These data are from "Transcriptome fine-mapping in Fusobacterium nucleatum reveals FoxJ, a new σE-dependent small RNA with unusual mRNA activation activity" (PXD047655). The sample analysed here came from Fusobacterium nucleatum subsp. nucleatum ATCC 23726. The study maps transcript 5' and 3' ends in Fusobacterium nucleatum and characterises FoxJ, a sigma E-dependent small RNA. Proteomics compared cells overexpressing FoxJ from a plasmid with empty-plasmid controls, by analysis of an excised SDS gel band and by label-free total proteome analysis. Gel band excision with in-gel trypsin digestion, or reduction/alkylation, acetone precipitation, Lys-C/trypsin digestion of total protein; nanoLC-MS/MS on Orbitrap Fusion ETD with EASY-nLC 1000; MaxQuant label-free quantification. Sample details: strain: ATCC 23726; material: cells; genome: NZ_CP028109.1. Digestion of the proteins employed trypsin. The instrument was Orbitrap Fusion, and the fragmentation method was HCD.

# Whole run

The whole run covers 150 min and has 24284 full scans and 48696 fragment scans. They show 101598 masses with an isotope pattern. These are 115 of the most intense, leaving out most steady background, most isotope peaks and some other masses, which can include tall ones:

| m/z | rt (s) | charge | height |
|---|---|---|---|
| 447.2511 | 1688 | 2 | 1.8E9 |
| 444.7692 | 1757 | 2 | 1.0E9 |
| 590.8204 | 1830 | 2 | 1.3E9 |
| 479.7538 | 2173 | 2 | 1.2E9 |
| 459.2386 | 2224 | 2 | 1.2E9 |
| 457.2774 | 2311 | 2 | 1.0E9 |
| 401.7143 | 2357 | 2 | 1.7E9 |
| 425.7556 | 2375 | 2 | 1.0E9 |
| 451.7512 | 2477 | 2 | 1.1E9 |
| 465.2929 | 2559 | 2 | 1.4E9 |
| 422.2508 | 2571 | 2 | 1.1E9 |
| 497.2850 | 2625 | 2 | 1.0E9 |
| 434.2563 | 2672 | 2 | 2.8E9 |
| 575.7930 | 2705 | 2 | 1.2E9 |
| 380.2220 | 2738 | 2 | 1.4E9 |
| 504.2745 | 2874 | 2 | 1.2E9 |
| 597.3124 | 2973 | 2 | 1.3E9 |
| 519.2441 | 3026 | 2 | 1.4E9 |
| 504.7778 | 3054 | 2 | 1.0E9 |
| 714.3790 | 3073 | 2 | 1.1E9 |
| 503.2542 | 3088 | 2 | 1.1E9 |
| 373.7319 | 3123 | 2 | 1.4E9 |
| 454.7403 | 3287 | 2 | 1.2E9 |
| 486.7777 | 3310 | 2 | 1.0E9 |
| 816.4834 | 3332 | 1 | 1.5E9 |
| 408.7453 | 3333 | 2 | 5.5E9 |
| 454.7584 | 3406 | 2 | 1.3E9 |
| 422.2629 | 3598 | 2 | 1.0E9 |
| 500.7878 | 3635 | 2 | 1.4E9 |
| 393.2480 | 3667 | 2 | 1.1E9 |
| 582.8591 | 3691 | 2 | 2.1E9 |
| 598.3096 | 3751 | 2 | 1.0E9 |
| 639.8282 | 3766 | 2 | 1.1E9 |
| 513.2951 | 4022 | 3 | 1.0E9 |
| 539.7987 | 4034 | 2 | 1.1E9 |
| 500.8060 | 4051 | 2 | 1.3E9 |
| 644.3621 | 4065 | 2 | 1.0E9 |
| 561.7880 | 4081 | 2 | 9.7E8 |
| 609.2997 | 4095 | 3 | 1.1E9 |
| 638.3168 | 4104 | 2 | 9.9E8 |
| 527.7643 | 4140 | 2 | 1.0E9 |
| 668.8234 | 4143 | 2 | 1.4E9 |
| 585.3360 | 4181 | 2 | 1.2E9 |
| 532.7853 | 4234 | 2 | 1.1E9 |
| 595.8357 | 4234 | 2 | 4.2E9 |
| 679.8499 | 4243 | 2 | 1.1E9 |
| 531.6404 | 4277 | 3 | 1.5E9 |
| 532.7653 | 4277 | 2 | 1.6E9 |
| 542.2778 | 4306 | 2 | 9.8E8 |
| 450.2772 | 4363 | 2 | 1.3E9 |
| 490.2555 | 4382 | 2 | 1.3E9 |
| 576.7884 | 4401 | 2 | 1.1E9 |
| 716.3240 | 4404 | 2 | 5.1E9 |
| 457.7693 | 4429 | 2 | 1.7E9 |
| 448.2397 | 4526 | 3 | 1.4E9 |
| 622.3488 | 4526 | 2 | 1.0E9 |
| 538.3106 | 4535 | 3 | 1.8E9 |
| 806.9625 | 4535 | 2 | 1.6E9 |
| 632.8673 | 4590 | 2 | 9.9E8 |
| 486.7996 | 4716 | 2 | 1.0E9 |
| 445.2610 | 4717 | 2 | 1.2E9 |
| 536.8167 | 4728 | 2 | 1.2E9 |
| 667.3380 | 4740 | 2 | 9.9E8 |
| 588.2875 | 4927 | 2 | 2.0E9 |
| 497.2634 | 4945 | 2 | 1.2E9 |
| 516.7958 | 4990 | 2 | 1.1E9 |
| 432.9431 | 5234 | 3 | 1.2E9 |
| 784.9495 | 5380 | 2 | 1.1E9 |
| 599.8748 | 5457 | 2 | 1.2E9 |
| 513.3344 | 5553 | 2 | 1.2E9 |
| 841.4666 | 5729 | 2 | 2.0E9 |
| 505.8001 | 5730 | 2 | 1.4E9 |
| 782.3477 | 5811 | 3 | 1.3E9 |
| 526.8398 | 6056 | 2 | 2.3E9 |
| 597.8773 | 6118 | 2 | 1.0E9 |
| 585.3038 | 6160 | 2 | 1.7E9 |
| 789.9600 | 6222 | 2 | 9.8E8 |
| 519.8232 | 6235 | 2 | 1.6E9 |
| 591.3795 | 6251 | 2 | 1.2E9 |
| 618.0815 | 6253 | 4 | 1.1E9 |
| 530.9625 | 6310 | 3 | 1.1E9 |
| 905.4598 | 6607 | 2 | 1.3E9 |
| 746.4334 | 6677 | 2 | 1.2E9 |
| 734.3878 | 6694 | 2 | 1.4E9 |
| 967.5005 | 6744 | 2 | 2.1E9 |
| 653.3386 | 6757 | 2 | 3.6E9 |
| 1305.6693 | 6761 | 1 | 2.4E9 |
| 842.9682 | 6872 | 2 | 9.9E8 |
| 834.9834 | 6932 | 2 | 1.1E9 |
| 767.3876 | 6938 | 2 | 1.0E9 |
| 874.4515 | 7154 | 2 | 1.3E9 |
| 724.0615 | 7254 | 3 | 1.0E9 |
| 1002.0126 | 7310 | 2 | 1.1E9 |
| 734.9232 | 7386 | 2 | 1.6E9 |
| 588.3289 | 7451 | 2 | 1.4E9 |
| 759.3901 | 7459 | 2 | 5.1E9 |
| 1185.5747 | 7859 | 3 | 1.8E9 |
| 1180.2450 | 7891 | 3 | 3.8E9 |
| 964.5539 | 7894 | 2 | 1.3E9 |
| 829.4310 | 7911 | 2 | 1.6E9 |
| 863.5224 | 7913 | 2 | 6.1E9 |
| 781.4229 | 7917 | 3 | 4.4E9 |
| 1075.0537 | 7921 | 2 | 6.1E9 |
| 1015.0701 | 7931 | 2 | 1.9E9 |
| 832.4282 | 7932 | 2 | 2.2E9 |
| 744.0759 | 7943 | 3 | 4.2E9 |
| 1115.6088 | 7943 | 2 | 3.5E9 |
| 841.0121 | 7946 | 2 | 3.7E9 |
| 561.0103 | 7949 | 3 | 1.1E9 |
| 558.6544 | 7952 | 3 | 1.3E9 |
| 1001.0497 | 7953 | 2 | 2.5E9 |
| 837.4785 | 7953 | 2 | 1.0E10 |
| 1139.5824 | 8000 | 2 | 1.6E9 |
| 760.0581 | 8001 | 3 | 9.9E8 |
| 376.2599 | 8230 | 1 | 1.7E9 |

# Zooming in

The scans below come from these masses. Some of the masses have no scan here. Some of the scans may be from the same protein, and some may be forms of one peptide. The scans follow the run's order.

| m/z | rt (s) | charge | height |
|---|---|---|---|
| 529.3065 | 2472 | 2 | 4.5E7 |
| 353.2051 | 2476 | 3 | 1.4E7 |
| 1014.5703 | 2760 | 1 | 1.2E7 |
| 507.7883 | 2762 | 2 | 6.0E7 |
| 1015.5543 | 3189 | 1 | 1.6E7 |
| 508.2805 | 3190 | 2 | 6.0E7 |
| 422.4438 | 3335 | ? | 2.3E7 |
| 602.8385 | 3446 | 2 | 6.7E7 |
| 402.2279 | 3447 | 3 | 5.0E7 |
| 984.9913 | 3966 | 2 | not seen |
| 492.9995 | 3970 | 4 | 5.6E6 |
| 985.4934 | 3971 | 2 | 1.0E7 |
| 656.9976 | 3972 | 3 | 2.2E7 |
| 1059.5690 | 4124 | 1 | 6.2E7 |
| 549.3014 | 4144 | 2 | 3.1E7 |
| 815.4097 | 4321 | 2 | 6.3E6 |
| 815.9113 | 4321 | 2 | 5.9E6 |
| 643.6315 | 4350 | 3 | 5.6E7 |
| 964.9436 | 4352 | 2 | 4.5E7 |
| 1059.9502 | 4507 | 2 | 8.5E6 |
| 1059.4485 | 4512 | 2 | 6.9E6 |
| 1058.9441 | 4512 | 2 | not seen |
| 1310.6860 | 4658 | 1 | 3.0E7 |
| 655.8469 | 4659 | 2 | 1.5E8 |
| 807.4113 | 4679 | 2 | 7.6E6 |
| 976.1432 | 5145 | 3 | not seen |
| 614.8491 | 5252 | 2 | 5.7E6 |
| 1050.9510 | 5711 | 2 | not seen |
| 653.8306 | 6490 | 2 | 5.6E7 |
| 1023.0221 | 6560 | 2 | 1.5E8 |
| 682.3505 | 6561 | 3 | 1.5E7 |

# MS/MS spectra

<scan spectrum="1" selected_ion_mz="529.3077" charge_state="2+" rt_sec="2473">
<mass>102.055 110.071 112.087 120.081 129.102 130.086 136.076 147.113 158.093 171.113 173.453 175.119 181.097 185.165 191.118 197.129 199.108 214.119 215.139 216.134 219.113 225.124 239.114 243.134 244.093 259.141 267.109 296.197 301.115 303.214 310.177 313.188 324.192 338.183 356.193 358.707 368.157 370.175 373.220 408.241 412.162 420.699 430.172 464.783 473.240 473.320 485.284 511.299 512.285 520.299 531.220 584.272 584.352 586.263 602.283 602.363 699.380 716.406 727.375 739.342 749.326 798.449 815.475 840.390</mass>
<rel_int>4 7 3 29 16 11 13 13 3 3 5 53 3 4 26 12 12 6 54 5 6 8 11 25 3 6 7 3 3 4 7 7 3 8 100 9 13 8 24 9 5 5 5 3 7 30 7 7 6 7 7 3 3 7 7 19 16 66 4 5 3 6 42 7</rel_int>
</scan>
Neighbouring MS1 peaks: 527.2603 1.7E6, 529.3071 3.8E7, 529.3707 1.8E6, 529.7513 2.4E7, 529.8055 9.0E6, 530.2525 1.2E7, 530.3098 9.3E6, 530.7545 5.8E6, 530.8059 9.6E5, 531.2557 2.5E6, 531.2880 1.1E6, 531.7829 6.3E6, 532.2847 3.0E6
Ion assignments: 175.119 is y1 +R; 303.214 is y2 +K; 473.320 is y4 +GL; 602.363 is y5 +E; 716.406 is y6 +N; 358.707 is y6^2; 815.475 is y7 +V; 408.241 is y7^2; 464.783 is y8^2 +L; 243.134 is b2 +EL; 158.093 is y1-17; 584.352 is y5-18; 699.380 is y6-17; 798.449 is y7-17; 225.124 is b2-18; 324.192 is b3-18; 102.055 is a1; 215.139 is a2; 520.299 is parent-18^2; 171.113 is internal-GL; 214.119 is internal-VN; 244.093 is internal-NE; 301.115 is internal-NEG; 112.087 is immonium R-17
Candidate peptides:
1. ELVNEGLKR [90%]
From: Urocanate hydratase (hutU, D5RDU2)
Likely co-fragmented peptide: AFTHEYYK/2 at m/z 529.75, with 147.113 is y1; 219.113 is b2; 310.177 is y2; 473.240 is y3; 586.263 is b5; 602.283 is y4; 739.342 is y5; 749.326 is b6; 840.390 is y6

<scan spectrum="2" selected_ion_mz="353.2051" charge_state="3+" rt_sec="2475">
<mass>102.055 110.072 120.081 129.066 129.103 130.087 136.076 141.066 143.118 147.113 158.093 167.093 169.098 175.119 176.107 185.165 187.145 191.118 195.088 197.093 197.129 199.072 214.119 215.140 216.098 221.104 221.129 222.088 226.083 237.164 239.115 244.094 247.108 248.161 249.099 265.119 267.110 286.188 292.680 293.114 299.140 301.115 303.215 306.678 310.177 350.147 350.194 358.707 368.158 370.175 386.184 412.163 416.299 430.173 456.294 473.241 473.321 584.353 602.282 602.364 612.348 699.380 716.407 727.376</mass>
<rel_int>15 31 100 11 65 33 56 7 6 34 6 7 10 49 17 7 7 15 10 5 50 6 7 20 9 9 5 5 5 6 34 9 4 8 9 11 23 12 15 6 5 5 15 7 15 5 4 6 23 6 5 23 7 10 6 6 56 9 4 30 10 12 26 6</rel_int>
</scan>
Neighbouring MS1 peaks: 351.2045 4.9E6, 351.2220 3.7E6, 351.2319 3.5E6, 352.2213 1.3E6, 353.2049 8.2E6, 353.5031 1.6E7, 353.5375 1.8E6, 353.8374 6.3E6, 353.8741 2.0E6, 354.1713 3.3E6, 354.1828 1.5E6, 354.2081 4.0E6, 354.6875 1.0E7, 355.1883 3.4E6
Same neutral mass as scan 1, in a different charge state and at about the same time. Shared peaks include scan 1's y1, y2, y4, y5, y6 and y6^2.
Ion assignments: 175.119 is y1 +R; 303.215 is y2 +K; 416.299 is y3 +L; 473.321 is y4 +G; 237.164 is y4^2; 602.364 is y5 +E; 716.407 is y6 +N; 358.707 is y6^2; 158.093 is y1-17; 286.188 is y2-17; 456.294 is y4-17; 584.353 is y5-18; 292.680 is y5-18^2; 699.380 is y6-17; 350.194 is y6-17^2; 102.055 is a1; 215.140 is a2; 301.115 is internal-NEG
Candidate peptides:
1. ELVNEGLKR [99%]
From: Urocanate hydratase (hutU, D5RDU2)

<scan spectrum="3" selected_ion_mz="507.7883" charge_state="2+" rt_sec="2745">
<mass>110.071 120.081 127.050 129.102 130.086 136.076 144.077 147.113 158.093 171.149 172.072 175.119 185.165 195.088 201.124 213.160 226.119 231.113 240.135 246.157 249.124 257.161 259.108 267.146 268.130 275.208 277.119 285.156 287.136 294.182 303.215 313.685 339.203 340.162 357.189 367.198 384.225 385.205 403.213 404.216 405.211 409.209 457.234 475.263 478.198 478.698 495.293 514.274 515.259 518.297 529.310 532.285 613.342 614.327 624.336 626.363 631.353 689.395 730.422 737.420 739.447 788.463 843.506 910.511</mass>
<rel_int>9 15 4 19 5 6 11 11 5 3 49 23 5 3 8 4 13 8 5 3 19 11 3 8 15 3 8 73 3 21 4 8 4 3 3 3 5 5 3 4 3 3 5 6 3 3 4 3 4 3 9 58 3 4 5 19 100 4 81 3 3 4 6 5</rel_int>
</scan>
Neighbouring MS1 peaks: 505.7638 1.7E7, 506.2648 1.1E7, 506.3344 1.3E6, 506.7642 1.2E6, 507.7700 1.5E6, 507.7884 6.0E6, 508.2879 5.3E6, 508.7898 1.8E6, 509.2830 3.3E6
Ion assignments: 175.119 is y1 +R; 246.157 is y2 +A; 475.263 is y4 +TQ; 532.285 is y5 +G; 631.353 is y6 +V; 730.422 is y7 +V; 843.506 is y8 +L; 172.072 is b2 +NG; 285.156 is b3 +L; 384.225 is b4 +V; 158.093 is y1-17; 357.189 is y3-17; 514.274 is y5-18; 515.259 is y5-17; 613.342 is y6-18; 614.327 is y6-17; 267.146 is b3-18; 268.130 is b3-17; 367.198 is b4-17; 624.336 is b7-17; 144.077 is a2; 257.161 is a3; 185.165 is internal-LV-28; 213.160 is internal-LV; 287.136 is internal-GTQ
Candidate peptides:
1. NGLVVGTQAR [99%]
From: Urocanate hydratase (hutU, D5RDU2)

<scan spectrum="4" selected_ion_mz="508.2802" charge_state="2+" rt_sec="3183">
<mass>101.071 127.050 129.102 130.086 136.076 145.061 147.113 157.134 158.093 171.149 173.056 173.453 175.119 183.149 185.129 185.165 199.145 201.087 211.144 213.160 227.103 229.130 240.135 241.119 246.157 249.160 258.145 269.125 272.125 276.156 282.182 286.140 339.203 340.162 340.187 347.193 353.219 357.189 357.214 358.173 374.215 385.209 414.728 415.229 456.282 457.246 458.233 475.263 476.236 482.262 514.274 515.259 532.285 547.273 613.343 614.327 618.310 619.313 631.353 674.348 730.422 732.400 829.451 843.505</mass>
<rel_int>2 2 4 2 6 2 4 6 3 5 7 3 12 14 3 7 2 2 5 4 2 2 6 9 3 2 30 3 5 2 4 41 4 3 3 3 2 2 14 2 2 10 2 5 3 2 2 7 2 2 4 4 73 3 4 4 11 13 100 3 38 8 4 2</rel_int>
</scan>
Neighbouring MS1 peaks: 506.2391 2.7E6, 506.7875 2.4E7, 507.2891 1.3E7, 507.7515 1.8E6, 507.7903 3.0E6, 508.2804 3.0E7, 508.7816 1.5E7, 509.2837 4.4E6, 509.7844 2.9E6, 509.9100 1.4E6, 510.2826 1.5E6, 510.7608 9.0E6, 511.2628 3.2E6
Against scan 3, this peptide measures about 0.98 Da heavier. Shared peaks include that scan's y1, y2, y4, y5, y6, y7 and y8. Shifted by that mass: scan 3's b2 to 173.056, b3 to 286.140, b4 to 385.209.
Ion assignments: 175.119 is y1 +R; 246.157 is y2 +A; 374.215 is y3 +Q; 475.263 is y4 +T; 532.285 is y5 +G; 631.353 is y6 +V; 730.422 is y7 +V; 843.505 is y8 +L; 173.056 is b2 +N(+0.98)G; 286.140 is b3 +L; 385.209 is b4 +V; 158.093 is y1-17; 229.130 is y2-17; 357.189 is y3-17; 458.233 is y4-17; 514.274 is y5-18; 515.259 is y5-17; 613.343 is y6-18; 614.327 is y6-17; 145.061 is a2; 258.145 is a3; 357.214 is a4; 171.149 is internal-VV-28; 185.165 is internal-LV-28; 199.145 is internal-VV; 213.160 is internal-LV; 358.173 is internal-GTQA; 101.071 is immonium Q
Candidate peptides:
1. N(+0.98)GLVVGTQAR [98%]
From: Urocanate hydratase (hutU, D5RDU2)

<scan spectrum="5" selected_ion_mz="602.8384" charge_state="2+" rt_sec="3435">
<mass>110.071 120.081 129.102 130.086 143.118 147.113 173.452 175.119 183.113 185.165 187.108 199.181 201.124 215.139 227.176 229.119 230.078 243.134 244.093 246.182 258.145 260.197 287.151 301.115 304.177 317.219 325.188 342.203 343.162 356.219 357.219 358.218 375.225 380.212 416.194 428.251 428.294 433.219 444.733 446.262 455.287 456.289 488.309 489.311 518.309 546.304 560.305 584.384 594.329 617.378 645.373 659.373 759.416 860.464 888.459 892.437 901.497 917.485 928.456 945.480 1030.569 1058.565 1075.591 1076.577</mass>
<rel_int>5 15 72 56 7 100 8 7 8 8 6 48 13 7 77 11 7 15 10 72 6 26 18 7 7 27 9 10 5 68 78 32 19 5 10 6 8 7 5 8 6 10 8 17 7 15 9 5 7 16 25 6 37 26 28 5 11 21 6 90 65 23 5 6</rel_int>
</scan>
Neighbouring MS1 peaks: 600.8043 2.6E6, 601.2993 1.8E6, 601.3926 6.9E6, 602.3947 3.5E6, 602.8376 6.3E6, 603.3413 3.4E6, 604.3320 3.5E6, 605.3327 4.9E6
Ion assignments: 147.113 is y1 +K; 260.197 is y2 +L; 317.219 is y3 +G; 446.262 is y4 +E; 560.305 is y5 +N; 659.373 is y6 +V; 901.497 is y8 +EL; 304.177 is b2 +FR; 433.219 is b3 +E; 546.304 is b4 +L; 645.373 is b5 +V; 759.416 is b6 +N; 380.212 is b6^2; 888.459 is b7 +E; 444.733 is b7^2; 945.480 is b8 +G; 1058.565 is b9 +L; 129.102 is y1-18; 130.086 is y1-17; 428.251 is y4-18; 287.151 is b2-17; 416.194 is b3-17; 928.456 is b8-17; 518.309 is a4; 617.378 is a5; 860.464 is a7; 917.485 is a8; 1030.569 is a9; 594.329 is parent-17^2; 215.139 is internal-EL-28; 243.134 is internal-EL; 244.093 is internal-NE; 301.115 is internal-NEG; 342.203 is internal-ELV; 343.162 is internal-VNE; 120.081 is immonium F
Candidate peptides:
1. FRELVNEGLK [99%]
From: Urocanate hydratase (hutU, D5RDU2)

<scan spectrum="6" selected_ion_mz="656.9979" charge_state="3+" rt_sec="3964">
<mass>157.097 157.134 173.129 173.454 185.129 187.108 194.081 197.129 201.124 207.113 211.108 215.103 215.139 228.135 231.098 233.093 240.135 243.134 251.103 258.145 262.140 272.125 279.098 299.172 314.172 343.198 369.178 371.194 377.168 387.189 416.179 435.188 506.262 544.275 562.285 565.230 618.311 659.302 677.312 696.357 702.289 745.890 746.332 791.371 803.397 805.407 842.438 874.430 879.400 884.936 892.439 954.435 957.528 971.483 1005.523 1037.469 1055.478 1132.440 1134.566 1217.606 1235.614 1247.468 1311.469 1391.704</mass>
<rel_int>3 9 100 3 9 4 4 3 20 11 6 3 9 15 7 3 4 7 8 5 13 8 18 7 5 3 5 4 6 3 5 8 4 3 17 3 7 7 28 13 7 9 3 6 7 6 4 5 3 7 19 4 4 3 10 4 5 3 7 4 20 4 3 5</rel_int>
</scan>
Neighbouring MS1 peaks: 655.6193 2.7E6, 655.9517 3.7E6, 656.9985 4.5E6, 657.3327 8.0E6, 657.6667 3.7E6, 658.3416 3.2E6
Ion assignments: 262.140 is y2 +DK; 377.168 is y3 +D; 562.285 is y5 +GK; 677.312 is y6 +N(+0.98); 805.407 is y7 +K; 892.439 is y8 +S; 1005.523 is y9 +I; 1134.566 is y10 +E; 1235.614 is y11 +T; 618.311 is y11^2; 1391.704 is y13 +GV; 696.357 is y13^2; 745.890 is y14^2 +V; 803.397 is y15^2 +D; 884.936 is y16^2 +Y; 201.124 is b2 +SI; 544.275 is y5-18; 659.302 is y6-18; 874.430 is y8-18; 1217.606 is y11-18; 173.129 is a2; 157.097 is internal-VG; 187.108 is internal-DV-28; 215.103 is internal-DV; 215.139 is internal-EI-28; 231.098 is internal-TE; 240.135 is internal-GVT-18; 243.134 is internal-EI; 251.103 is internal-YD-28; 258.145 is internal-GVT; 272.125 is internal-DVG; 279.098 is internal-YD; 371.194 is internal-DVGV; 387.189 is internal-GVTE; 416.179 is internal-N(+0.98)GKD; 435.188 is internal-YDVG
Candidate peptides:
1. SIYDVGVTEISKN(+0.98)GKDDK [99%]
From: Urocanate hydratase (hutU, D5RDU2)

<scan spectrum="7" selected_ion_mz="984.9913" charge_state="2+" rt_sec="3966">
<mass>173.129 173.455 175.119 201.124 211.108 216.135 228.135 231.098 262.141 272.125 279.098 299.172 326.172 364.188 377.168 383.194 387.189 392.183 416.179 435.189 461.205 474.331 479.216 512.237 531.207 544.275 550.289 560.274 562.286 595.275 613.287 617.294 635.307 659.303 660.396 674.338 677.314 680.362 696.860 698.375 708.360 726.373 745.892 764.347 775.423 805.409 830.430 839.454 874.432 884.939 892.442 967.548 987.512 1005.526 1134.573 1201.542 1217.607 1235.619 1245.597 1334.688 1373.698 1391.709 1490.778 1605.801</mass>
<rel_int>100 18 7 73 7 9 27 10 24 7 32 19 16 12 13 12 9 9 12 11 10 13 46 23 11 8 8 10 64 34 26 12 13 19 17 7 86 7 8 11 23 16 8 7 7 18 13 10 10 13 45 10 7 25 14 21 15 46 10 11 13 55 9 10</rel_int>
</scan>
The same neutral mass as scan 6, in a different charge state and at about the same time. Recurring here: scan 6's y7, y8, y9, y10, y11, y13, y14^2 and y16^2.
Ion assignments: 262.141 is y2 +DK; 377.168 is y3 +D; 562.286 is y5 +GK; 677.314 is y6 +N(+0.98); 805.409 is y7 +K; 892.442 is y8 +S; 1005.526 is y9 +I; 1134.573 is y10 +E; 1235.619 is y11 +T; 1334.688 is y12 +V; 1391.709 is y13 +G; 1490.778 is y14 +V; 745.892 is y14^2; 1605.801 is y15 +D; 884.939 is y16^2 +Y; 201.124 is b2 +SI; 364.188 is b3 +Y; 479.216 is b4 +D; 635.307 is b6 +VG; 544.275 is y5-18; 659.303 is y6-18; 874.432 is y8-18; 987.512 is y9-18; 1217.607 is y11-18; 1373.698 is y13-18; 461.205 is b4-18; 560.274 is b5-18; 617.294 is b6-18; 173.129 is a2; 216.135 is internal-SK; 231.098 is internal-TE; 272.125 is internal-DVG; 279.098 is internal-YD; 387.189 is internal-GVTE; 392.183 is internal-IYD; 416.179 is internal-N(+0.98)GKD; 435.189 is internal-YDVG
Candidate peptides:
1. SIYDVGVTEISKN(+0.98)GKDDK [99%]
From: Urocanate hydratase (hutU, D5RDU2)

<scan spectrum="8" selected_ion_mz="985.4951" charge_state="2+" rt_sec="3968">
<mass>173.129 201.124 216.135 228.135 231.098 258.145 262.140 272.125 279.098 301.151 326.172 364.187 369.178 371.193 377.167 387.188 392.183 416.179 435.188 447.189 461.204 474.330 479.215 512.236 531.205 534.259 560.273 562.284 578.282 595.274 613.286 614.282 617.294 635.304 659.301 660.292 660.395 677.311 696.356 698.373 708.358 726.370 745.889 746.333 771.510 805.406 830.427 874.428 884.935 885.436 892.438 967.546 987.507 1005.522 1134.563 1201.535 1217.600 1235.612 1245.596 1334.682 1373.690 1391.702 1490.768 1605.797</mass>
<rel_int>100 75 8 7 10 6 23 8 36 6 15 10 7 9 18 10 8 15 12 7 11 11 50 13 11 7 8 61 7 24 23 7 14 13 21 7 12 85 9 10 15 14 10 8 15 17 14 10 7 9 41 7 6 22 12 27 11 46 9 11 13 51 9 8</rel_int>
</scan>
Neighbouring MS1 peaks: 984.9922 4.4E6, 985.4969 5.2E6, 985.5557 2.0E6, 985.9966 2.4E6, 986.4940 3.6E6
Ion assignments: 262.140 is y2 +DK; 377.167 is y3 +D; 562.284 is y5 +GK; 677.311 is y6 +N(+0.98); 805.406 is y7 +K; 892.438 is y8 +S; 1005.522 is y9 +I; 1134.563 is y10 +E; 1235.612 is y11 +T; 1334.682 is y12 +V; 1391.702 is y13 +G; 696.356 is y13^2; 1490.768 is y14 +V; 745.889 is y14^2; 1605.797 is y15 +D; 884.935 is y16^2 +Y; 201.124 is b2 +SI; 364.187 is b3 +Y; 479.215 is b4 +D; 578.282 is b5 +V; 635.304 is b6 +G; 659.301 is y6-18; 874.428 is y8-18; 987.507 is y9-18; 1217.600 is y11-18; 1373.690 is y13-18; 461.204 is b4-18; 560.273 is b5-18; 617.294 is b6-18; 173.129 is a2; 216.135 is internal-SK; 231.098 is internal-TE; 258.145 is internal-GVT; 272.125 is internal-DVG; 279.098 is internal-YD; 301.151 is internal-KN(+0.98)G; 371.193 is internal-DVGV; 387.188 is internal-GVTE; 392.183 is internal-IYD; 416.179 is internal-N(+0.98)GKD; 435.188 is internal-YDVG; 885.436 is y16^2 iso1
Candidate peptides:
1. SIYDVGVTEISKN(+0.98)GKDDK selected as M+1 [90%]
From: Urocanate hydratase (hutU, D5RDU2)

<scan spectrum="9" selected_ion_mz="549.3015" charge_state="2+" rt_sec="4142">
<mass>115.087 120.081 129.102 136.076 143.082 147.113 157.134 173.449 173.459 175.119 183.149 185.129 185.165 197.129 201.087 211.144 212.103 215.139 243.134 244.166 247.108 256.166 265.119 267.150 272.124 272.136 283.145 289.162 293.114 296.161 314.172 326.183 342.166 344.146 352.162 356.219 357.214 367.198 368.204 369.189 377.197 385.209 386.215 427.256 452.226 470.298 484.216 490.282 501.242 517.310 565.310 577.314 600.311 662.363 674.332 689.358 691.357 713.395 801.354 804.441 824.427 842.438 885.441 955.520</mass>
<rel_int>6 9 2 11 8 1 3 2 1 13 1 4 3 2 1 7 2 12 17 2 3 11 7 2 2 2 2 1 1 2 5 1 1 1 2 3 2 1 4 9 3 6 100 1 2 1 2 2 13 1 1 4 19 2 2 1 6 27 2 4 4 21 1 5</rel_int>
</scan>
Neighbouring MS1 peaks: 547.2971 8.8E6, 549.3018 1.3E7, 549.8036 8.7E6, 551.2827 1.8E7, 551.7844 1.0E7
Ion assignments: 175.119 is y1 +R; 289.162 is y2 +N; 386.215 is y3 +P; 501.242 is y4 +D; 600.311 is y5 +V; 713.395 is y6 +L; 842.438 is y7 +E; 955.520 is y8 +L; 143.082 is b2 +AA; 256.166 is b3 +L; 385.209 is b4 +E; 272.136 is y2-17; 368.204 is y3-18; 369.189 is y3-17; 484.216 is y4-17; 824.427 is y7-18; 367.198 is b4-18; 115.087 is a2; 357.214 is a4; 157.134 is internal-AL-28; 185.129 is internal-AL; 212.103 is internal-PN; 215.139 is internal-LE-28; 243.134 is internal-LE; 296.161 is internal-ALE-18; 314.172 is internal-ALE; 356.219 is internal-LEL; 427.256 is internal-ALEL
Candidate peptides:
1. AALELVDPNR [99%]
From: Urocanate hydratase (hutU, D5RDU2)
Likely co-fragmented peptide: EYLNSIAMR/2 at m/z 548.78, with 293.114 is b2; 377.197 is y3; 490.282 is y4; 577.314 is y5; 691.357 is y6; 804.441 is y7

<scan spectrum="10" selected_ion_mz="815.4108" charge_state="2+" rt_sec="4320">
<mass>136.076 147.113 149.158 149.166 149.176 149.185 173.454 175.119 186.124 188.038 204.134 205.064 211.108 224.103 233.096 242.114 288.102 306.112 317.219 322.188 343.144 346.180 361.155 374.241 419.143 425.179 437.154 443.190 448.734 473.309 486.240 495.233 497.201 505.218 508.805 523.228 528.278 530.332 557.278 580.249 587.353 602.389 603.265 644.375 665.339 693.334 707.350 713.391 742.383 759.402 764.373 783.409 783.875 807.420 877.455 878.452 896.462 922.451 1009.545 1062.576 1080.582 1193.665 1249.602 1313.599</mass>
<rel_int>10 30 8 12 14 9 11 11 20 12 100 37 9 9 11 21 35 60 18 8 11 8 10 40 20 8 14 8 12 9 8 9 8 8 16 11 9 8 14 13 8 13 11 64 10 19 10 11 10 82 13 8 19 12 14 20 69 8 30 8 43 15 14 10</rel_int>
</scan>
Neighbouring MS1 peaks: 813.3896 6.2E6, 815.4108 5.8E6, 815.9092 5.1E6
Ion assignments: 147.113 is y1 +K; 204.134 is y2 +G; 317.219 is y3 +I; 374.241 is y4 +G; 473.309 is y5 +V; 530.332 is y6 +G; 587.353 is y7 +G; 644.375 is y8 +G; 759.402 is y9 +N(+0.98); 896.462 is y10 +H; 448.734 is y10^2; 1009.545 is y11 +L; 1080.582 is y12 +A; 1193.665 is y13 +I; 205.064 is b2 +GM(+15.99); 306.112 is b3 +T; 437.154 is b4 +M; 1313.599 is b14; 186.124 is y2-18; 242.114 is b3-64; 288.102 is b3-18; 419.143 is b4-18; 486.240 is b5-64; 557.278 is b6-64; 603.265 is b6-18; 807.420 is b8-64; 922.451 is b9-64; 1249.602 is b14-64; 783.409 is parent-64^2; 233.096 is internal-TM; 322.188 is internal-ALH; 346.180 is internal-TMI
Candidate peptides:
1. GM(+15.99)TMIALHN(+0.98)GGGVGIGK [99%]
From: Urocanate hydratase (hutU, D5RDU2)

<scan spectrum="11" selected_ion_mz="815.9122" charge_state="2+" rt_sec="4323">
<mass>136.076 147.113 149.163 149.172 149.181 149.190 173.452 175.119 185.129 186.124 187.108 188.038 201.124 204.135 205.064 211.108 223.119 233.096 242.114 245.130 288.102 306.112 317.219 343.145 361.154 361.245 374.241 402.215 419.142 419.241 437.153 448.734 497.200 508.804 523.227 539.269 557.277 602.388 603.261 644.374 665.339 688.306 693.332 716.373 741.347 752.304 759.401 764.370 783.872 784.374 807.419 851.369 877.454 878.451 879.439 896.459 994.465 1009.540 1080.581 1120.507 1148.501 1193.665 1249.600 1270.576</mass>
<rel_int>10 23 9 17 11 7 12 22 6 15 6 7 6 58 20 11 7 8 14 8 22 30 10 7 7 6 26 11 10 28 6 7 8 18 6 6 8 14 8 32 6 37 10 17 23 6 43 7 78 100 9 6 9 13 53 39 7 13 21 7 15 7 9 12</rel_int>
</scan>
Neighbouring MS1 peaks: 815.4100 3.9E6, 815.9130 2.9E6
Ion assignments: 147.113 is y1 +K; 204.135 is y2 +G; 317.219 is y3 +I; 374.241 is y4 +G; 644.374 is y8; 759.401 is y9 +N(+0.98); 896.459 is y10 +H; 448.734 is y10^2; 1009.540 is y11 +L; 1080.581 is y12 +A; 1193.665 is y13 +I; 205.064 is b2 +GM(+15.99); 306.112 is b3 +T; 437.153 is b4 +M; 186.124 is y2-18; 187.108 is y2-17; 879.439 is y10-17; 242.114 is b3-64; 288.102 is b3-18; 419.142 is b4-18; 557.277 is b6-64; 603.261 is b6-18; 807.419 is b8-64; 1249.600 is b14-64
Candidate peptides:
1. GM(+15.99)TMIALHN(+0.98)GGGVGIGK selected as M+1 [90%]
From: Urocanate hydratase (hutU, D5RDU2)

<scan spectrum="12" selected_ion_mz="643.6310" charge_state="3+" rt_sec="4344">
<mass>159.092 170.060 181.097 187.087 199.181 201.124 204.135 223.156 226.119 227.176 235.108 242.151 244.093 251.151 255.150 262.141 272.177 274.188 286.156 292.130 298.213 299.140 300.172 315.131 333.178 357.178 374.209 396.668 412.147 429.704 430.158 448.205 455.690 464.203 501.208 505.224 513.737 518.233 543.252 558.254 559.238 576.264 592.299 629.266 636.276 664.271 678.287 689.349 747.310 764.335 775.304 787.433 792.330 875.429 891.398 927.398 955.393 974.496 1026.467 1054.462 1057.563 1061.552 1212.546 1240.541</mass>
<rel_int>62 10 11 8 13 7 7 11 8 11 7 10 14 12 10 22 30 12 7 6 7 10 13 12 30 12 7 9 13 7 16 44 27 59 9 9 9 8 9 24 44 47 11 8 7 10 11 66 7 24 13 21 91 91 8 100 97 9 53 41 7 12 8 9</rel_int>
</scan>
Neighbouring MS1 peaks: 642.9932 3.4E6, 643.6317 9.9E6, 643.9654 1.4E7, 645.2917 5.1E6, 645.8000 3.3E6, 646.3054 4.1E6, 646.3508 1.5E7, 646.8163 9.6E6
Ion assignments: 262.141 is y2 +DK; 333.178 is y3 +A; 448.205 is y4 +D; 576.264 is y5 +Q; 689.349 is y6 +I; 875.429 is y7 +W; 974.496 is y8 +V; 292.130 is b2 +YQ; 678.287 is b5 +DRD; 792.330 is b6 +N; 396.668 is b6^2; 955.393 is b7 +Y; 1054.462 is b8 +V; 1240.541 is b9 +W; 558.254 is y5-18; 559.238 is y5-17; 429.704 is y7-17^2; 775.304 is b6-17; 764.335 is a6; 927.398 is a7; 1026.467 is a8; 1212.546 is a9; 242.151 is internal-IQ; 244.093 is internal-QD; 272.177 is internal-WI-28; 286.156 is internal-VW; 300.172 is internal-WI; 315.131 is internal-QDA; 357.178 is internal-IQD; 430.158 is internal-QDAD; 501.208 is internal-DRDN; 159.092 is immonium W
Candidate peptides:
1. YQDRDNYVWIQDADK [99%]
From: Urocanate hydratase (hutU, D5RDU2)

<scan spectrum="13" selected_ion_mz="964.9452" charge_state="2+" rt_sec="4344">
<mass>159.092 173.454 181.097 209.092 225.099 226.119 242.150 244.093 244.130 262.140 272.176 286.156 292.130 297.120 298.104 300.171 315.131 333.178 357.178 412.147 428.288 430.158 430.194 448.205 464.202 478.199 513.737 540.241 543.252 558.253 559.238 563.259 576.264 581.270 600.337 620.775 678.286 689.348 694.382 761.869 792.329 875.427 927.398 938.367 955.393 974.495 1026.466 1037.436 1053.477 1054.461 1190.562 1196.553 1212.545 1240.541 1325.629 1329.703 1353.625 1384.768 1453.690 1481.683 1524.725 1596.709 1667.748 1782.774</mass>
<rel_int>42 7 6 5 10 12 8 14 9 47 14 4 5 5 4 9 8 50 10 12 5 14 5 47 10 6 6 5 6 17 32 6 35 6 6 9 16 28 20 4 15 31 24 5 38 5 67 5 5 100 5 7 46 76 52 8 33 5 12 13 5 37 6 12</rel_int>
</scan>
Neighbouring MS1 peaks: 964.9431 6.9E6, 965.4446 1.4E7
The same neutral mass as scan 12, in a different charge state and at about the same time. Shared peaks include that scan's b9, y2, y3, y4, y5, y6, y7 and y8.
Ion assignments: 262.140 is y2 +DK; 333.178 is y3 +A; 448.205 is y4 +D; 576.264 is y5 +Q; 689.348 is y6 +I; 875.427 is y7 +W; 974.495 is y8 +V; 761.869 is y12^2; 292.130 is b2 +YQ; 563.259 is b4 +DR; 678.286 is b5 +D; 792.329 is b6 +N; 955.393 is b7 +Y; 478.199 is b7^2; 1054.461 is b8 +V; 1240.541 is b9 +W; 620.775 is b9^2; 1353.625 is b10 +I; 1481.683 is b11 +Q; 1596.709 is b12 +D; 1667.748 is b13 +A; 1782.774 is b14 +D; 244.130 is y2-18; 430.194 is y4-18; 558.253 is y5-18; 559.238 is y5-17; 938.367 is b7-17; 1037.436 is b8-17; 927.398 is a7; 1026.466 is a8; 1212.545 is a9; 1325.629 is a10; 1453.690 is a11; 242.150 is internal-IQ; 244.093 is internal-QD; 272.176 is internal-WI-28; 286.156 is internal-VW; 300.171 is internal-WI; 315.131 is internal-QDA; 357.178 is internal-IQD; 430.158 is internal-QDAD; 159.092 is immonium W
Candidate peptides:
1. YQDRDNYVWIQDADK [99%]
From: Urocanate hydratase (hutU, D5RDU2)

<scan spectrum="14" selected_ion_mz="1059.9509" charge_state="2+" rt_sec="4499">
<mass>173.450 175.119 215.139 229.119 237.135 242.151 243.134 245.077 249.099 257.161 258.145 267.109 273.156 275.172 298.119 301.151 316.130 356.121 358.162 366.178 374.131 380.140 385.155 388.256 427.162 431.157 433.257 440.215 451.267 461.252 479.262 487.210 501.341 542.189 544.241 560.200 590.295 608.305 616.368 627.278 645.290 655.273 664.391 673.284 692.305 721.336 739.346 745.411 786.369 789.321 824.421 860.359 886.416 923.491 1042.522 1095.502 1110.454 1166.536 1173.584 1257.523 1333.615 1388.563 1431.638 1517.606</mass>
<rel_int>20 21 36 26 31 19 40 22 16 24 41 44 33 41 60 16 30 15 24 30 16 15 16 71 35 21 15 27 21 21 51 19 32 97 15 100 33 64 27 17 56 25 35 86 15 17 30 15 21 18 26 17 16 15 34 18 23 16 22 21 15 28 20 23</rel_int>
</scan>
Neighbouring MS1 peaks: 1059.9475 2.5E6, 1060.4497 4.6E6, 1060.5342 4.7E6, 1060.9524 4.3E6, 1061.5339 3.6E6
Ion assignments: 175.119 is y1 +R; 1095.502 is y10; 1166.536 is y11 +A; 374.131 is b4; 356.121 is b4-18
Candidate peptides:
1. DGSNIMADM(+15.99)ATQC(+57.02)FAGNAAR selected as M+2 [50%]
2. DGSNIM(+15.99)ADMATQC(+57.02)FAGNAAR selected as M+2 [30%]
Too few site-determining ions to place the modification firmly.
From: Urocanate hydratase (hutU, D5RDU2)

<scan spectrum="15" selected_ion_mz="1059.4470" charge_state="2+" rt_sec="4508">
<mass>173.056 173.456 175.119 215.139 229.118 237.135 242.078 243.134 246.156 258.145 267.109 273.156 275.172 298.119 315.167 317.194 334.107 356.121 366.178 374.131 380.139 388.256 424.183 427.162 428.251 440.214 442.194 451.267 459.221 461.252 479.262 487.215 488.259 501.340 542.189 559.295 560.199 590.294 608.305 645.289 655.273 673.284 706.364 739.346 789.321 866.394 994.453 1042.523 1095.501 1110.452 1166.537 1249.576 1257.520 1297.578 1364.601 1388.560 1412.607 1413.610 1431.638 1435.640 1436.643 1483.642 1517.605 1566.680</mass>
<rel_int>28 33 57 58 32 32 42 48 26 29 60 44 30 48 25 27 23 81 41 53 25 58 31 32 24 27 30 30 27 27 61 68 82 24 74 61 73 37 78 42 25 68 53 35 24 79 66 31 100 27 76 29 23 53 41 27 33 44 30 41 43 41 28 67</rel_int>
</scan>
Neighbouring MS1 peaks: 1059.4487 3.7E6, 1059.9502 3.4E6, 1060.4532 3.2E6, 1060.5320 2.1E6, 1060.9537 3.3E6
Ion assignments: 175.119 is y1 +R; 246.156 is y2 +A; 317.194 is y3 +A; 488.259 is y5 +GN; 559.295 is y6 +A; 706.364 is y7 +F; 866.394 is y8 +C(+57.02); 994.453 is y9 +Q; 1095.501 is y10 +T; 1166.537 is y11 +A; 1297.578 is y12 +M; 1412.607 is y13 +D; 1483.642 is y14 +A; 173.056 is b2 +DG; 374.131 is b4 +SN; 487.215 is b5 +I; 1566.680 is y15-64; 242.078 is b3-18; 356.121 is b4-18; 459.221 is a5; 315.167 is internal-SNI; 334.107 is internal-M(+15.99)AD; 1413.610 is y13 iso1
Candidate peptides:
1. DGSNIM(+15.99)ADMATQC(+57.02)FAGNAAR selected as M+1 [99%]
From: Urocanate hydratase (hutU, D5RDU2)

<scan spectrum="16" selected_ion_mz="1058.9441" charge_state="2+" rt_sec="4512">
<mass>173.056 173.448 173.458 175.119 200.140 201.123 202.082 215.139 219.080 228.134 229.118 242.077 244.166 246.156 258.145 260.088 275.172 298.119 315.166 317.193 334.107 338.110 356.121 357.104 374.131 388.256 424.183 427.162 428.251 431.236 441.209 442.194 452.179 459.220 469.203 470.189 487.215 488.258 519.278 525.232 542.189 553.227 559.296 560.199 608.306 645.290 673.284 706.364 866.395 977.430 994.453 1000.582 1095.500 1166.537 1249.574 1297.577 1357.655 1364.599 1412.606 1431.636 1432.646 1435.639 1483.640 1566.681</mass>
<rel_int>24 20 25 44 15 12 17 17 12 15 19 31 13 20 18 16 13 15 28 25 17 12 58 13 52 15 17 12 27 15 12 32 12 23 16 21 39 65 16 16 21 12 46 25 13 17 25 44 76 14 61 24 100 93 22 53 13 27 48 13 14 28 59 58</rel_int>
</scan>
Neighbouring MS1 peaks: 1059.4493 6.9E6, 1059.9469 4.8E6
Ion assignments: 175.119 is y1 +R; 246.156 is y2 +A; 317.193 is y3 +A; 431.236 is y4 +N; 488.258 is y5 +G; 559.296 is y6 +A; 706.364 is y7 +F; 866.395 is y8 +C(+57.02); 994.453 is y9 +Q; 1095.500 is y10 +T; 1166.537 is y11 +A; 1297.577 is y12 +M; 1412.606 is y13 +D; 1483.640 is y14 +A; 173.056 is b2 +DG; 260.088 is b3 +S; 374.131 is b4 +N; 487.215 is b5 +I; 977.430 is y9-17; 1566.681 is y15-64; 242.077 is b3-18; 356.121 is b4-18; 357.104 is b4-17; 469.203 is b5-18; 470.189 is b5-17; 459.220 is a5; 200.140 is internal-NI-28; 202.082 is internal-SN; 219.080 is internal-M(+15.99)A; 228.134 is internal-NI; 315.166 is internal-SNI; 334.107 is internal-M(+15.99)AD
Candidate peptides:
1. DGSNIM(+15.99)ADMATQC(+57.02)FAGNAAR [99%]
From: Urocanate hydratase (hutU, D5RDU2)

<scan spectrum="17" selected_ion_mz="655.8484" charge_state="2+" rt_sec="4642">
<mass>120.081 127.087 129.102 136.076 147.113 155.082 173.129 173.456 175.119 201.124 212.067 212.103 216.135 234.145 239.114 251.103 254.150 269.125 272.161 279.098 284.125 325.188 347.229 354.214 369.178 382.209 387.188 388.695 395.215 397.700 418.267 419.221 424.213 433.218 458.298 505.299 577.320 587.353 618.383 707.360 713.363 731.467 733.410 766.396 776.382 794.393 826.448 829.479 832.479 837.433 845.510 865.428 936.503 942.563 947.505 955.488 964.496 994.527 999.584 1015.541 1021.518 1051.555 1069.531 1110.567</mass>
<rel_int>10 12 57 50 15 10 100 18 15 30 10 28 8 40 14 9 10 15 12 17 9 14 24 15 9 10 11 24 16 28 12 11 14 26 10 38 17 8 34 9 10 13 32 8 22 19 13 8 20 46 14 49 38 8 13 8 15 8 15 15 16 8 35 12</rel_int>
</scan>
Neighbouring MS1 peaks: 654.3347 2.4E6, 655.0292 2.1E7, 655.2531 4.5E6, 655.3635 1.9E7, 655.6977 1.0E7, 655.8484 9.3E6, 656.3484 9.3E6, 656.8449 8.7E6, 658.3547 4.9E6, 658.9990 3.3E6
Against scan 7, the neutral mass is about 658.29 Da lighter. Recurring here: scan 7's b2. Moved by the same mass: scan 7's y11 to 577.320 (y5 here), y13 to 733.410 (y7 here), y14 to 832.479 (y8 here), y15 to 947.505 (y9 here).
Ion assignments: 147.113 is y1 +K; 234.145 is y2 +S; 347.229 is y3 +I; 577.320 is y5 +TE; 733.410 is y7 +GV; 832.479 is y8 +V; 947.505 is y9 +D; 1110.567 is y10 +Y; 201.124 is b2 +SI; 129.102 is y1-18; 216.135 is y2-18; 173.129 is a2; 387.188 is internal-GVTE; 136.076 is immonium Y
Candidate peptides:
1. SIYDVGVTEISK [99%]
From: Urocanate hydratase (hutU, D5RDU2)
Likely co-fragmented peptide: THRPTGGSAVGPNIISALSK/3 at m/z 655.03, with 239.114 is b2; 395.215 is b3; 418.267 is y4; 505.299 is y5; 618.383 is y6; 707.360 is b7; 731.467 is y7; 794.393 is b8; 845.510 is y8; 865.428 is b9; 942.563 is y9; 964.496 is b10; 999.584 is y10; 1021.518 is b11

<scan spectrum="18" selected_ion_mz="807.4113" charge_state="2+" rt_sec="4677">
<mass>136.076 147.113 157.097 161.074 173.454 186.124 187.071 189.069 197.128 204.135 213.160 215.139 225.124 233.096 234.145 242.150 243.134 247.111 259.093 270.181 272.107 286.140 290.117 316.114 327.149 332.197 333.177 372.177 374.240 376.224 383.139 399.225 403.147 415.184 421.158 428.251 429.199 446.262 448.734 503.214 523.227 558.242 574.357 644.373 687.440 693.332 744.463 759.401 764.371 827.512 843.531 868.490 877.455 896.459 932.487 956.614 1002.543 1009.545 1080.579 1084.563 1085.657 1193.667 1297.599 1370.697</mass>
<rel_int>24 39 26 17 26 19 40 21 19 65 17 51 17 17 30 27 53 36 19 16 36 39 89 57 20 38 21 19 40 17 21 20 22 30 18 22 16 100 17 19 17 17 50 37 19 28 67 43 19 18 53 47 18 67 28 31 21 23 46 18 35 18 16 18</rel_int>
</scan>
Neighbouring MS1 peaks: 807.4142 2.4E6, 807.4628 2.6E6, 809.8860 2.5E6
Compared with scan 10, the neutral mass is about 16.00 Da lighter. Recurring here: scan 10's y4, y8, y9, y10, y10^2, y11, y12 and y13. Shifted by that mass: that scan's b2 to 189.069, b3 to 290.117, b4 to 421.158, b14 to 1297.599.
Ion assignments: 147.113 is y1 +K; 204.135 is y2 +G; 374.240 is y4 +GI; 644.373 is y8; 759.401 is y9 +N(+0.98); 896.459 is y10 +H; 448.734 is y10^2; 1009.545 is y11 +L; 1080.579 is y12 +A; 1193.667 is y13 +I; 189.069 is b2 +GM; 290.117 is b3 +T; 421.158 is b4 +M; 1297.599 is b14; 186.124 is y2-18; 272.107 is b3-18; 403.147 is b4-18; 161.074 is a2; 270.181 is internal-VGI
Candidate peptides:
1. GMTMIALHN(+0.98)GGGVGIGK [99%]
From: Urocanate hydratase (hutU, D5RDU2)

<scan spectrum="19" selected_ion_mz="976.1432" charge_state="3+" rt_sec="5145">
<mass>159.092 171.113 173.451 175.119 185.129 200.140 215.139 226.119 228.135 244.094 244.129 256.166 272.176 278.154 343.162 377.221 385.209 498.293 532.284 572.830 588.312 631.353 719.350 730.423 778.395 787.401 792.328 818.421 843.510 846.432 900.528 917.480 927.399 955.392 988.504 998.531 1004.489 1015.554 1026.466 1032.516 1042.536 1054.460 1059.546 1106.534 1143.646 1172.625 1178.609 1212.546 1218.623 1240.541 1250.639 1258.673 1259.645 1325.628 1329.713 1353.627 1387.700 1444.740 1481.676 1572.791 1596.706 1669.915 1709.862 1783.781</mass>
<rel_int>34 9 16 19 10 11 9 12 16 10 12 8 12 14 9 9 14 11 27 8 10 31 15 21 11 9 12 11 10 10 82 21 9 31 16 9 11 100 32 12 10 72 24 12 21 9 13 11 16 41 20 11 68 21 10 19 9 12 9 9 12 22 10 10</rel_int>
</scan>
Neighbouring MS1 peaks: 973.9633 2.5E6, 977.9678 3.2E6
Ion assignments: 175.119 is y1 +R; 532.284 is y5; 631.353 is y6 +V; 730.423 is y7 +V; 843.510 is y8 +L; 900.528 is y9 +G; 1015.554 is y10 +N(+0.98); 1143.646 is y11 +K; 1258.673 is y12 +D; 1329.713 is y13 +A; 1444.740 is y14 +D; 1572.791 is y15 +Q; 792.328 is b6; 955.392 is b7 +Y; 1054.460 is b8 +V; 1240.541 is b9 +W; 1353.627 is b10 +I; 1481.676 is b11 +Q; 1596.706 is b12 +D; 998.531 is y10-17; 778.395 is y15-17^2; 927.399 is a7; 1026.466 is a8; 1212.546 is a9; 1325.628 is a10; 171.113 is internal-GL; 244.094 is internal-QD; 244.129 is internal-DK; 256.166 is internal-VVG; 385.209 is internal-N(+0.98)GLV; 159.092 is immonium W
Candidate peptides:
1. YQDRDNYVWIQDADKN(+0.98)GLVVGTQAR selected as M+1 [90%]
From: Urocanate hydratase (hutU, D5RDU2)

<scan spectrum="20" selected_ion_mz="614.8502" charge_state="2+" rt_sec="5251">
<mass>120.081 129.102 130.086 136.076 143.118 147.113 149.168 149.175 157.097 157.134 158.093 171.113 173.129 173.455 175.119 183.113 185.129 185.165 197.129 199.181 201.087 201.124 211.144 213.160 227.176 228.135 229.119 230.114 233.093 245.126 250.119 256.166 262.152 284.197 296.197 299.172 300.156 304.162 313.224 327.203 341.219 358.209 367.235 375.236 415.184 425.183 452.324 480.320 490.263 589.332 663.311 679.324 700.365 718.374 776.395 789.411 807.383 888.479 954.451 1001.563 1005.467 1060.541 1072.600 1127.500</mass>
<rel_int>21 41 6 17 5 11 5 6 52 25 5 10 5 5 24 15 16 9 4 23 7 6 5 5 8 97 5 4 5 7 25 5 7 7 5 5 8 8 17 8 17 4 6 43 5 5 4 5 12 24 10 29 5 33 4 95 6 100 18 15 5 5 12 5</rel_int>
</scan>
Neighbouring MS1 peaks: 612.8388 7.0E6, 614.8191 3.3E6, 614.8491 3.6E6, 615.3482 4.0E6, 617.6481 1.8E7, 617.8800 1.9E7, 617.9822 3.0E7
Ion assignments: 175.119 is y1 +R; 262.152 is y2 +S; 375.236 is y3 +L; 490.263 is y4 +D; 589.332 is y5 +V; 718.374 is y6 +E; 789.411 is y7 +A; 888.479 is y8 +V; 1001.563 is y9 +I; 1072.600 is y10 +A; 157.097 is b2 +GV; 228.135 is b3 +A; 341.219 is b4 +I; 158.093 is y1-17; 245.126 is y2-17; 358.209 is y3-17; 700.365 is y6-18; 129.102 is a2; 313.224 is a4; 143.118 is internal-VA-28; 157.134 is internal-AI-28; 171.113 is internal-VA; 173.129 is internal-LS-28; 183.113 is internal-LS-18; 185.129 is internal-AI; 185.165 is internal-IV-28; 201.087 is internal-AE; 201.124 is internal-LS; 213.160 is internal-IV; 229.119 is internal-EV; 284.197 is internal-VAI; 300.156 is internal-VAE; 415.184 is internal-AEVD
Candidate peptides:
1. GVAIVAEVDLSR [99%]
From: Urocanate hydratase (hutU, D5RDU2)

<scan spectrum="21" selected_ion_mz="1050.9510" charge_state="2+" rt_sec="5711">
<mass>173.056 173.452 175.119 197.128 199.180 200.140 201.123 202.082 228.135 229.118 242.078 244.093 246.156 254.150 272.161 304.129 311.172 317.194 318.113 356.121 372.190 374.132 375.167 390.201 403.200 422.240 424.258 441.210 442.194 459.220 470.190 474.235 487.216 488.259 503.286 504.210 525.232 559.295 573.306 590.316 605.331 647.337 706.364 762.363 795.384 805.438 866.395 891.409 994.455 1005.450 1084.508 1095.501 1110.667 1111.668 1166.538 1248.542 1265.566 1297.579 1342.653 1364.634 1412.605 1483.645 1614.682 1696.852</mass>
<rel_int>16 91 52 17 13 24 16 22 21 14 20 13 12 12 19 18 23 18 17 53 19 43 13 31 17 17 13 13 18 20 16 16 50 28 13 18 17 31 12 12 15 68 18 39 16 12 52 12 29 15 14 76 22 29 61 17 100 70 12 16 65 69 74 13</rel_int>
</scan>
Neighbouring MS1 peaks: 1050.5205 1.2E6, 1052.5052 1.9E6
Against scan 16, this peptide measures about 15.99 Da lighter. The peaks in common include that scan's y7, y8, y9, y10, y11, y12, y13 and y14.
Ion assignments: 175.119 is y1 +R; 246.156 is y2 +A; 317.194 is y3 +A; 488.259 is y5 +GN; 559.295 is y6 +A; 706.364 is y7 +F; 866.395 is y8 +C(+57.02); 994.455 is y9 +Q; 1095.501 is y10 +T; 1166.538 is y11 +A; 1297.579 is y12 +M; 1412.605 is y13 +D; 1483.645 is y14 +A; 1614.682 is y15 +M; 173.056 is b2 +DG; 374.132 is b4 +SN; 487.216 is b5 +I; 242.078 is b3-18; 356.121 is b4-18; 470.190 is b5-17; 459.220 is a5; 200.140 is internal-NI-28; 202.082 is internal-SN; 228.135 is internal-NI; 318.113 is internal-MAD; 372.190 is internal-GSNI
Candidate peptides:
1. DGSNIMADMATQC(+57.02)FAGNAAR [99%]
From: Urocanate hydratase (hutU, D5RDU2)

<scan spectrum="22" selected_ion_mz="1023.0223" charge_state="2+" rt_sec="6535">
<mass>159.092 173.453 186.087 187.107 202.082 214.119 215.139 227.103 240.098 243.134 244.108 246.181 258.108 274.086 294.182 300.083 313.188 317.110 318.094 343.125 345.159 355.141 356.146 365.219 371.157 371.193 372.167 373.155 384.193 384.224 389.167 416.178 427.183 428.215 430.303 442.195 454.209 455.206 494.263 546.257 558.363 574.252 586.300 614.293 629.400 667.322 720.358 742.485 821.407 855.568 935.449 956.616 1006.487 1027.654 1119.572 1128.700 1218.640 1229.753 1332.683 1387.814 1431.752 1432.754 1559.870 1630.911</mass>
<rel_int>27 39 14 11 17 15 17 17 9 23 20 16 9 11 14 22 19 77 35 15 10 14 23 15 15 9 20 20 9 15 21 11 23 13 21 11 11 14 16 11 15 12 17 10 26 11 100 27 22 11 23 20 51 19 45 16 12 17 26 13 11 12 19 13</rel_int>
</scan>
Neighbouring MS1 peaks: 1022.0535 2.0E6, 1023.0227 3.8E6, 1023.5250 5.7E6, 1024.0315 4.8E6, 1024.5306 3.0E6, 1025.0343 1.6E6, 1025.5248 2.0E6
Ion assignments: 294.182 is y2 +FK; 365.219 is y3 +A; 494.263 is y4 +E; 720.358 is y6 +PE; 821.407 is y7 +T; 935.449 is y8 +N; 1006.487 is y9 +A; 1119.572 is y10 +I; 1218.640 is y11 +V; 1332.683 is y12 +N; 1431.752 is y13 +V; 243.134 is b2 +LE; 371.193 is b3 +Q; 428.215 is b4 +G; 614.293 is b5 +W; 215.139 is a2; 586.300 is a5; 313.188 is internal-VNV; 356.146 is internal-PEE; 372.167 is internal-QGW; 427.183 is internal-PEEA; 442.195 is internal-NTPE; 574.252 is internal-PEEAF; 159.092 is immonium W; 1432.754 is y13 iso1
Candidate peptides:
1. LEQGWVNVIANTPEEAFK [99%]
From: Urocanate hydratase (hutU, D5RDU2)
Likely co-fragmented peptide: SNDVAGDGTTTATILAQAIVK/2 at m/z 1023.54, with 202.082 is b2; 246.181 is y2; 317.110 is b3; 416.178 is b4; 430.303 is y4; 558.363 is y5; 629.400 is y6; 742.485 is y7; 855.568 is y8; 956.616 is y9; 1027.654 is y10; 1128.700 is y11; 1229.753 is y12; 1387.814 is y14; 1559.870 is y16; 1630.911 is y17

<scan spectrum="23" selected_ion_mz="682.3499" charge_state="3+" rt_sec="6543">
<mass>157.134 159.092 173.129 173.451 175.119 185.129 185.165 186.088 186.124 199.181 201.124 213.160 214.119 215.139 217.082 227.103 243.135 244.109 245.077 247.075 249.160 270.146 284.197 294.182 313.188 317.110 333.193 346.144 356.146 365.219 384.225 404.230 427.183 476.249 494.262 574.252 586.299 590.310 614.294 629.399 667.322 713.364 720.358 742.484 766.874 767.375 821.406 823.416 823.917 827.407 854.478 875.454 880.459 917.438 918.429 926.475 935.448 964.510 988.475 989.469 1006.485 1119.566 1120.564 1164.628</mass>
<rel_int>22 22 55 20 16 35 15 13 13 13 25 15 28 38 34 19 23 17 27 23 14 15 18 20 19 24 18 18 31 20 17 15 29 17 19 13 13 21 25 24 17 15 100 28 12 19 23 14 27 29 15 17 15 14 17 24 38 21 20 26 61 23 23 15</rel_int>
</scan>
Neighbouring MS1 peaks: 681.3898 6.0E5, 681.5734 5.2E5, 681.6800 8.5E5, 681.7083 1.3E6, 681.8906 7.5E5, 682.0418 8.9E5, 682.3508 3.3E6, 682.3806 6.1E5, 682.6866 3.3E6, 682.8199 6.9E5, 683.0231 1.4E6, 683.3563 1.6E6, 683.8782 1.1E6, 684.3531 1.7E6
The same neutral mass as scan 22, in a different charge state and at about the same time. Recurring here: that scan's y2, y3, y4, y6, y7, y8, y9 and y10.
Ion assignments: 294.182 is y2 +FK; 365.219 is y3 +A; 494.262 is y4 +E; 720.358 is y6 +PE; 821.406 is y7 +T; 935.448 is y8 +N; 1006.485 is y9 +A; 1119.566 is y10 +I; 243.135 is b2 +LE; 614.294 is b5 +QGW; 713.364 is b6 +V; 827.407 is b7 +N; 926.475 is b8 +V; 476.249 is y4-18; 917.438 is y8-18; 918.429 is y8-17; 988.475 is y9-18; 215.139 is a2; 586.299 is a5; 284.197 is internal-VIA; 313.188 is internal-VNV; 356.146 is internal-PEE; 427.183 is internal-PEEA; 574.252 is internal-PEEAF; 159.092 is immonium W; 1120.564 is y10 iso1
Candidate peptides:
1. LEQGWVNVIANTPEEAFK [99%]
From: Urocanate hydratase (hutU, D5RDU2)

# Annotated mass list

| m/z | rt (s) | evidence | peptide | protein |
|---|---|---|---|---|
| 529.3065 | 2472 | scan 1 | ELVNEGLKR | hutU |
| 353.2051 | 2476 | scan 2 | ELVNEGLKR | hutU |
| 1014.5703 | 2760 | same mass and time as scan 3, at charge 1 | NGLVVGTQAR | hutU |
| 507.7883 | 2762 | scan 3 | NGLVVGTQAR | hutU |
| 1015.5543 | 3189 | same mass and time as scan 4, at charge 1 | N(+0.98)GLVVGTQAR | hutU |
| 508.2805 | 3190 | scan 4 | N(+0.98)GLVVGTQAR | hutU |
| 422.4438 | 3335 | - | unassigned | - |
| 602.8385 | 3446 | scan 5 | FRELVNEGLK | hutU |
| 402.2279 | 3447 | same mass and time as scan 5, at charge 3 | FRELVNEGLK | hutU |
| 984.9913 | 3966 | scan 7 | SIYDVGVTEISKN(+0.98)GKDDK | hutU |
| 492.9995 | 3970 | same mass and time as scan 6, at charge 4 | SIYDVGVTEISKN(+0.98)GKDDK | hutU |
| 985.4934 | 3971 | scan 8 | SIYDVGVTEISKN(+0.98)GKDDK selected as M+1 | hutU |
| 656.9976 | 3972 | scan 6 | SIYDVGVTEISKN(+0.98)GKDDK | hutU |
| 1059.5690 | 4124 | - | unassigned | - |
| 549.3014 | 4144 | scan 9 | AALELVDPNR | hutU |
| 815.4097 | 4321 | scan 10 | GM(+15.99)TMIALHN(+0.98)GGGVGIGK | hutU |
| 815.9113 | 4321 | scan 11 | GM(+15.99)TMIALHN(+0.98)GGGVGIGK selected as M+1 | hutU |
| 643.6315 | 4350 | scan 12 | YQDRDNYVWIQDADK | hutU |
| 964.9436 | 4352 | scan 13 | YQDRDNYVWIQDADK | hutU |
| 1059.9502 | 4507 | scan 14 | DGSNIMADM(+15.99)ATQC(+57.02)FAGNAAR selected as M+2 (site uncertain) | hutU |
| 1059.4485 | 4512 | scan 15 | DGSNIM(+15.99)ADMATQC(+57.02)FAGNAAR selected as M+1 | hutU |
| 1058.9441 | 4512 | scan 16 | DGSNIM(+15.99)ADMATQC(+57.02)FAGNAAR | hutU |
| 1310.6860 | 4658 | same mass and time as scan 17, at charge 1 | SIYDVGVTEISK | hutU |
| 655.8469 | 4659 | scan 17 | SIYDVGVTEISK | hutU |
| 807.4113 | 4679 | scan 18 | GMTMIALHN(+0.98)GGGVGIGK | hutU |
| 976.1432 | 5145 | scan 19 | YQDRDNYVWIQDADKN(+0.98)GLVVGTQAR selected as M+1 | hutU |
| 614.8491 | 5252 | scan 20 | GVAIVAEVDLSR | hutU |
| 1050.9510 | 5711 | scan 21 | DGSNIMADMATQC(+57.02)FAGNAAR | hutU |
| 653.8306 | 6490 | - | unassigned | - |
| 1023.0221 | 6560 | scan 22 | LEQGWVNVIANTPEEAFK | hutU |
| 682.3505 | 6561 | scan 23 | LEQGWVNVIANTPEEAFK | hutU |

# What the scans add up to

- Scans 1, 2, 3, 4, 5, 6, 7, 8, 9, 10, 11, 12, 13, 14, 15, 16, 17, 18, 19, 20, 21, 22 and 23: 12 peptides of Urocanate hydratase (hutU, D5RDU2). These scans cover residues 273-284, 289-306, 378-388, 413-430, 473-482, 484-508 and 560-596 of its 673 residues.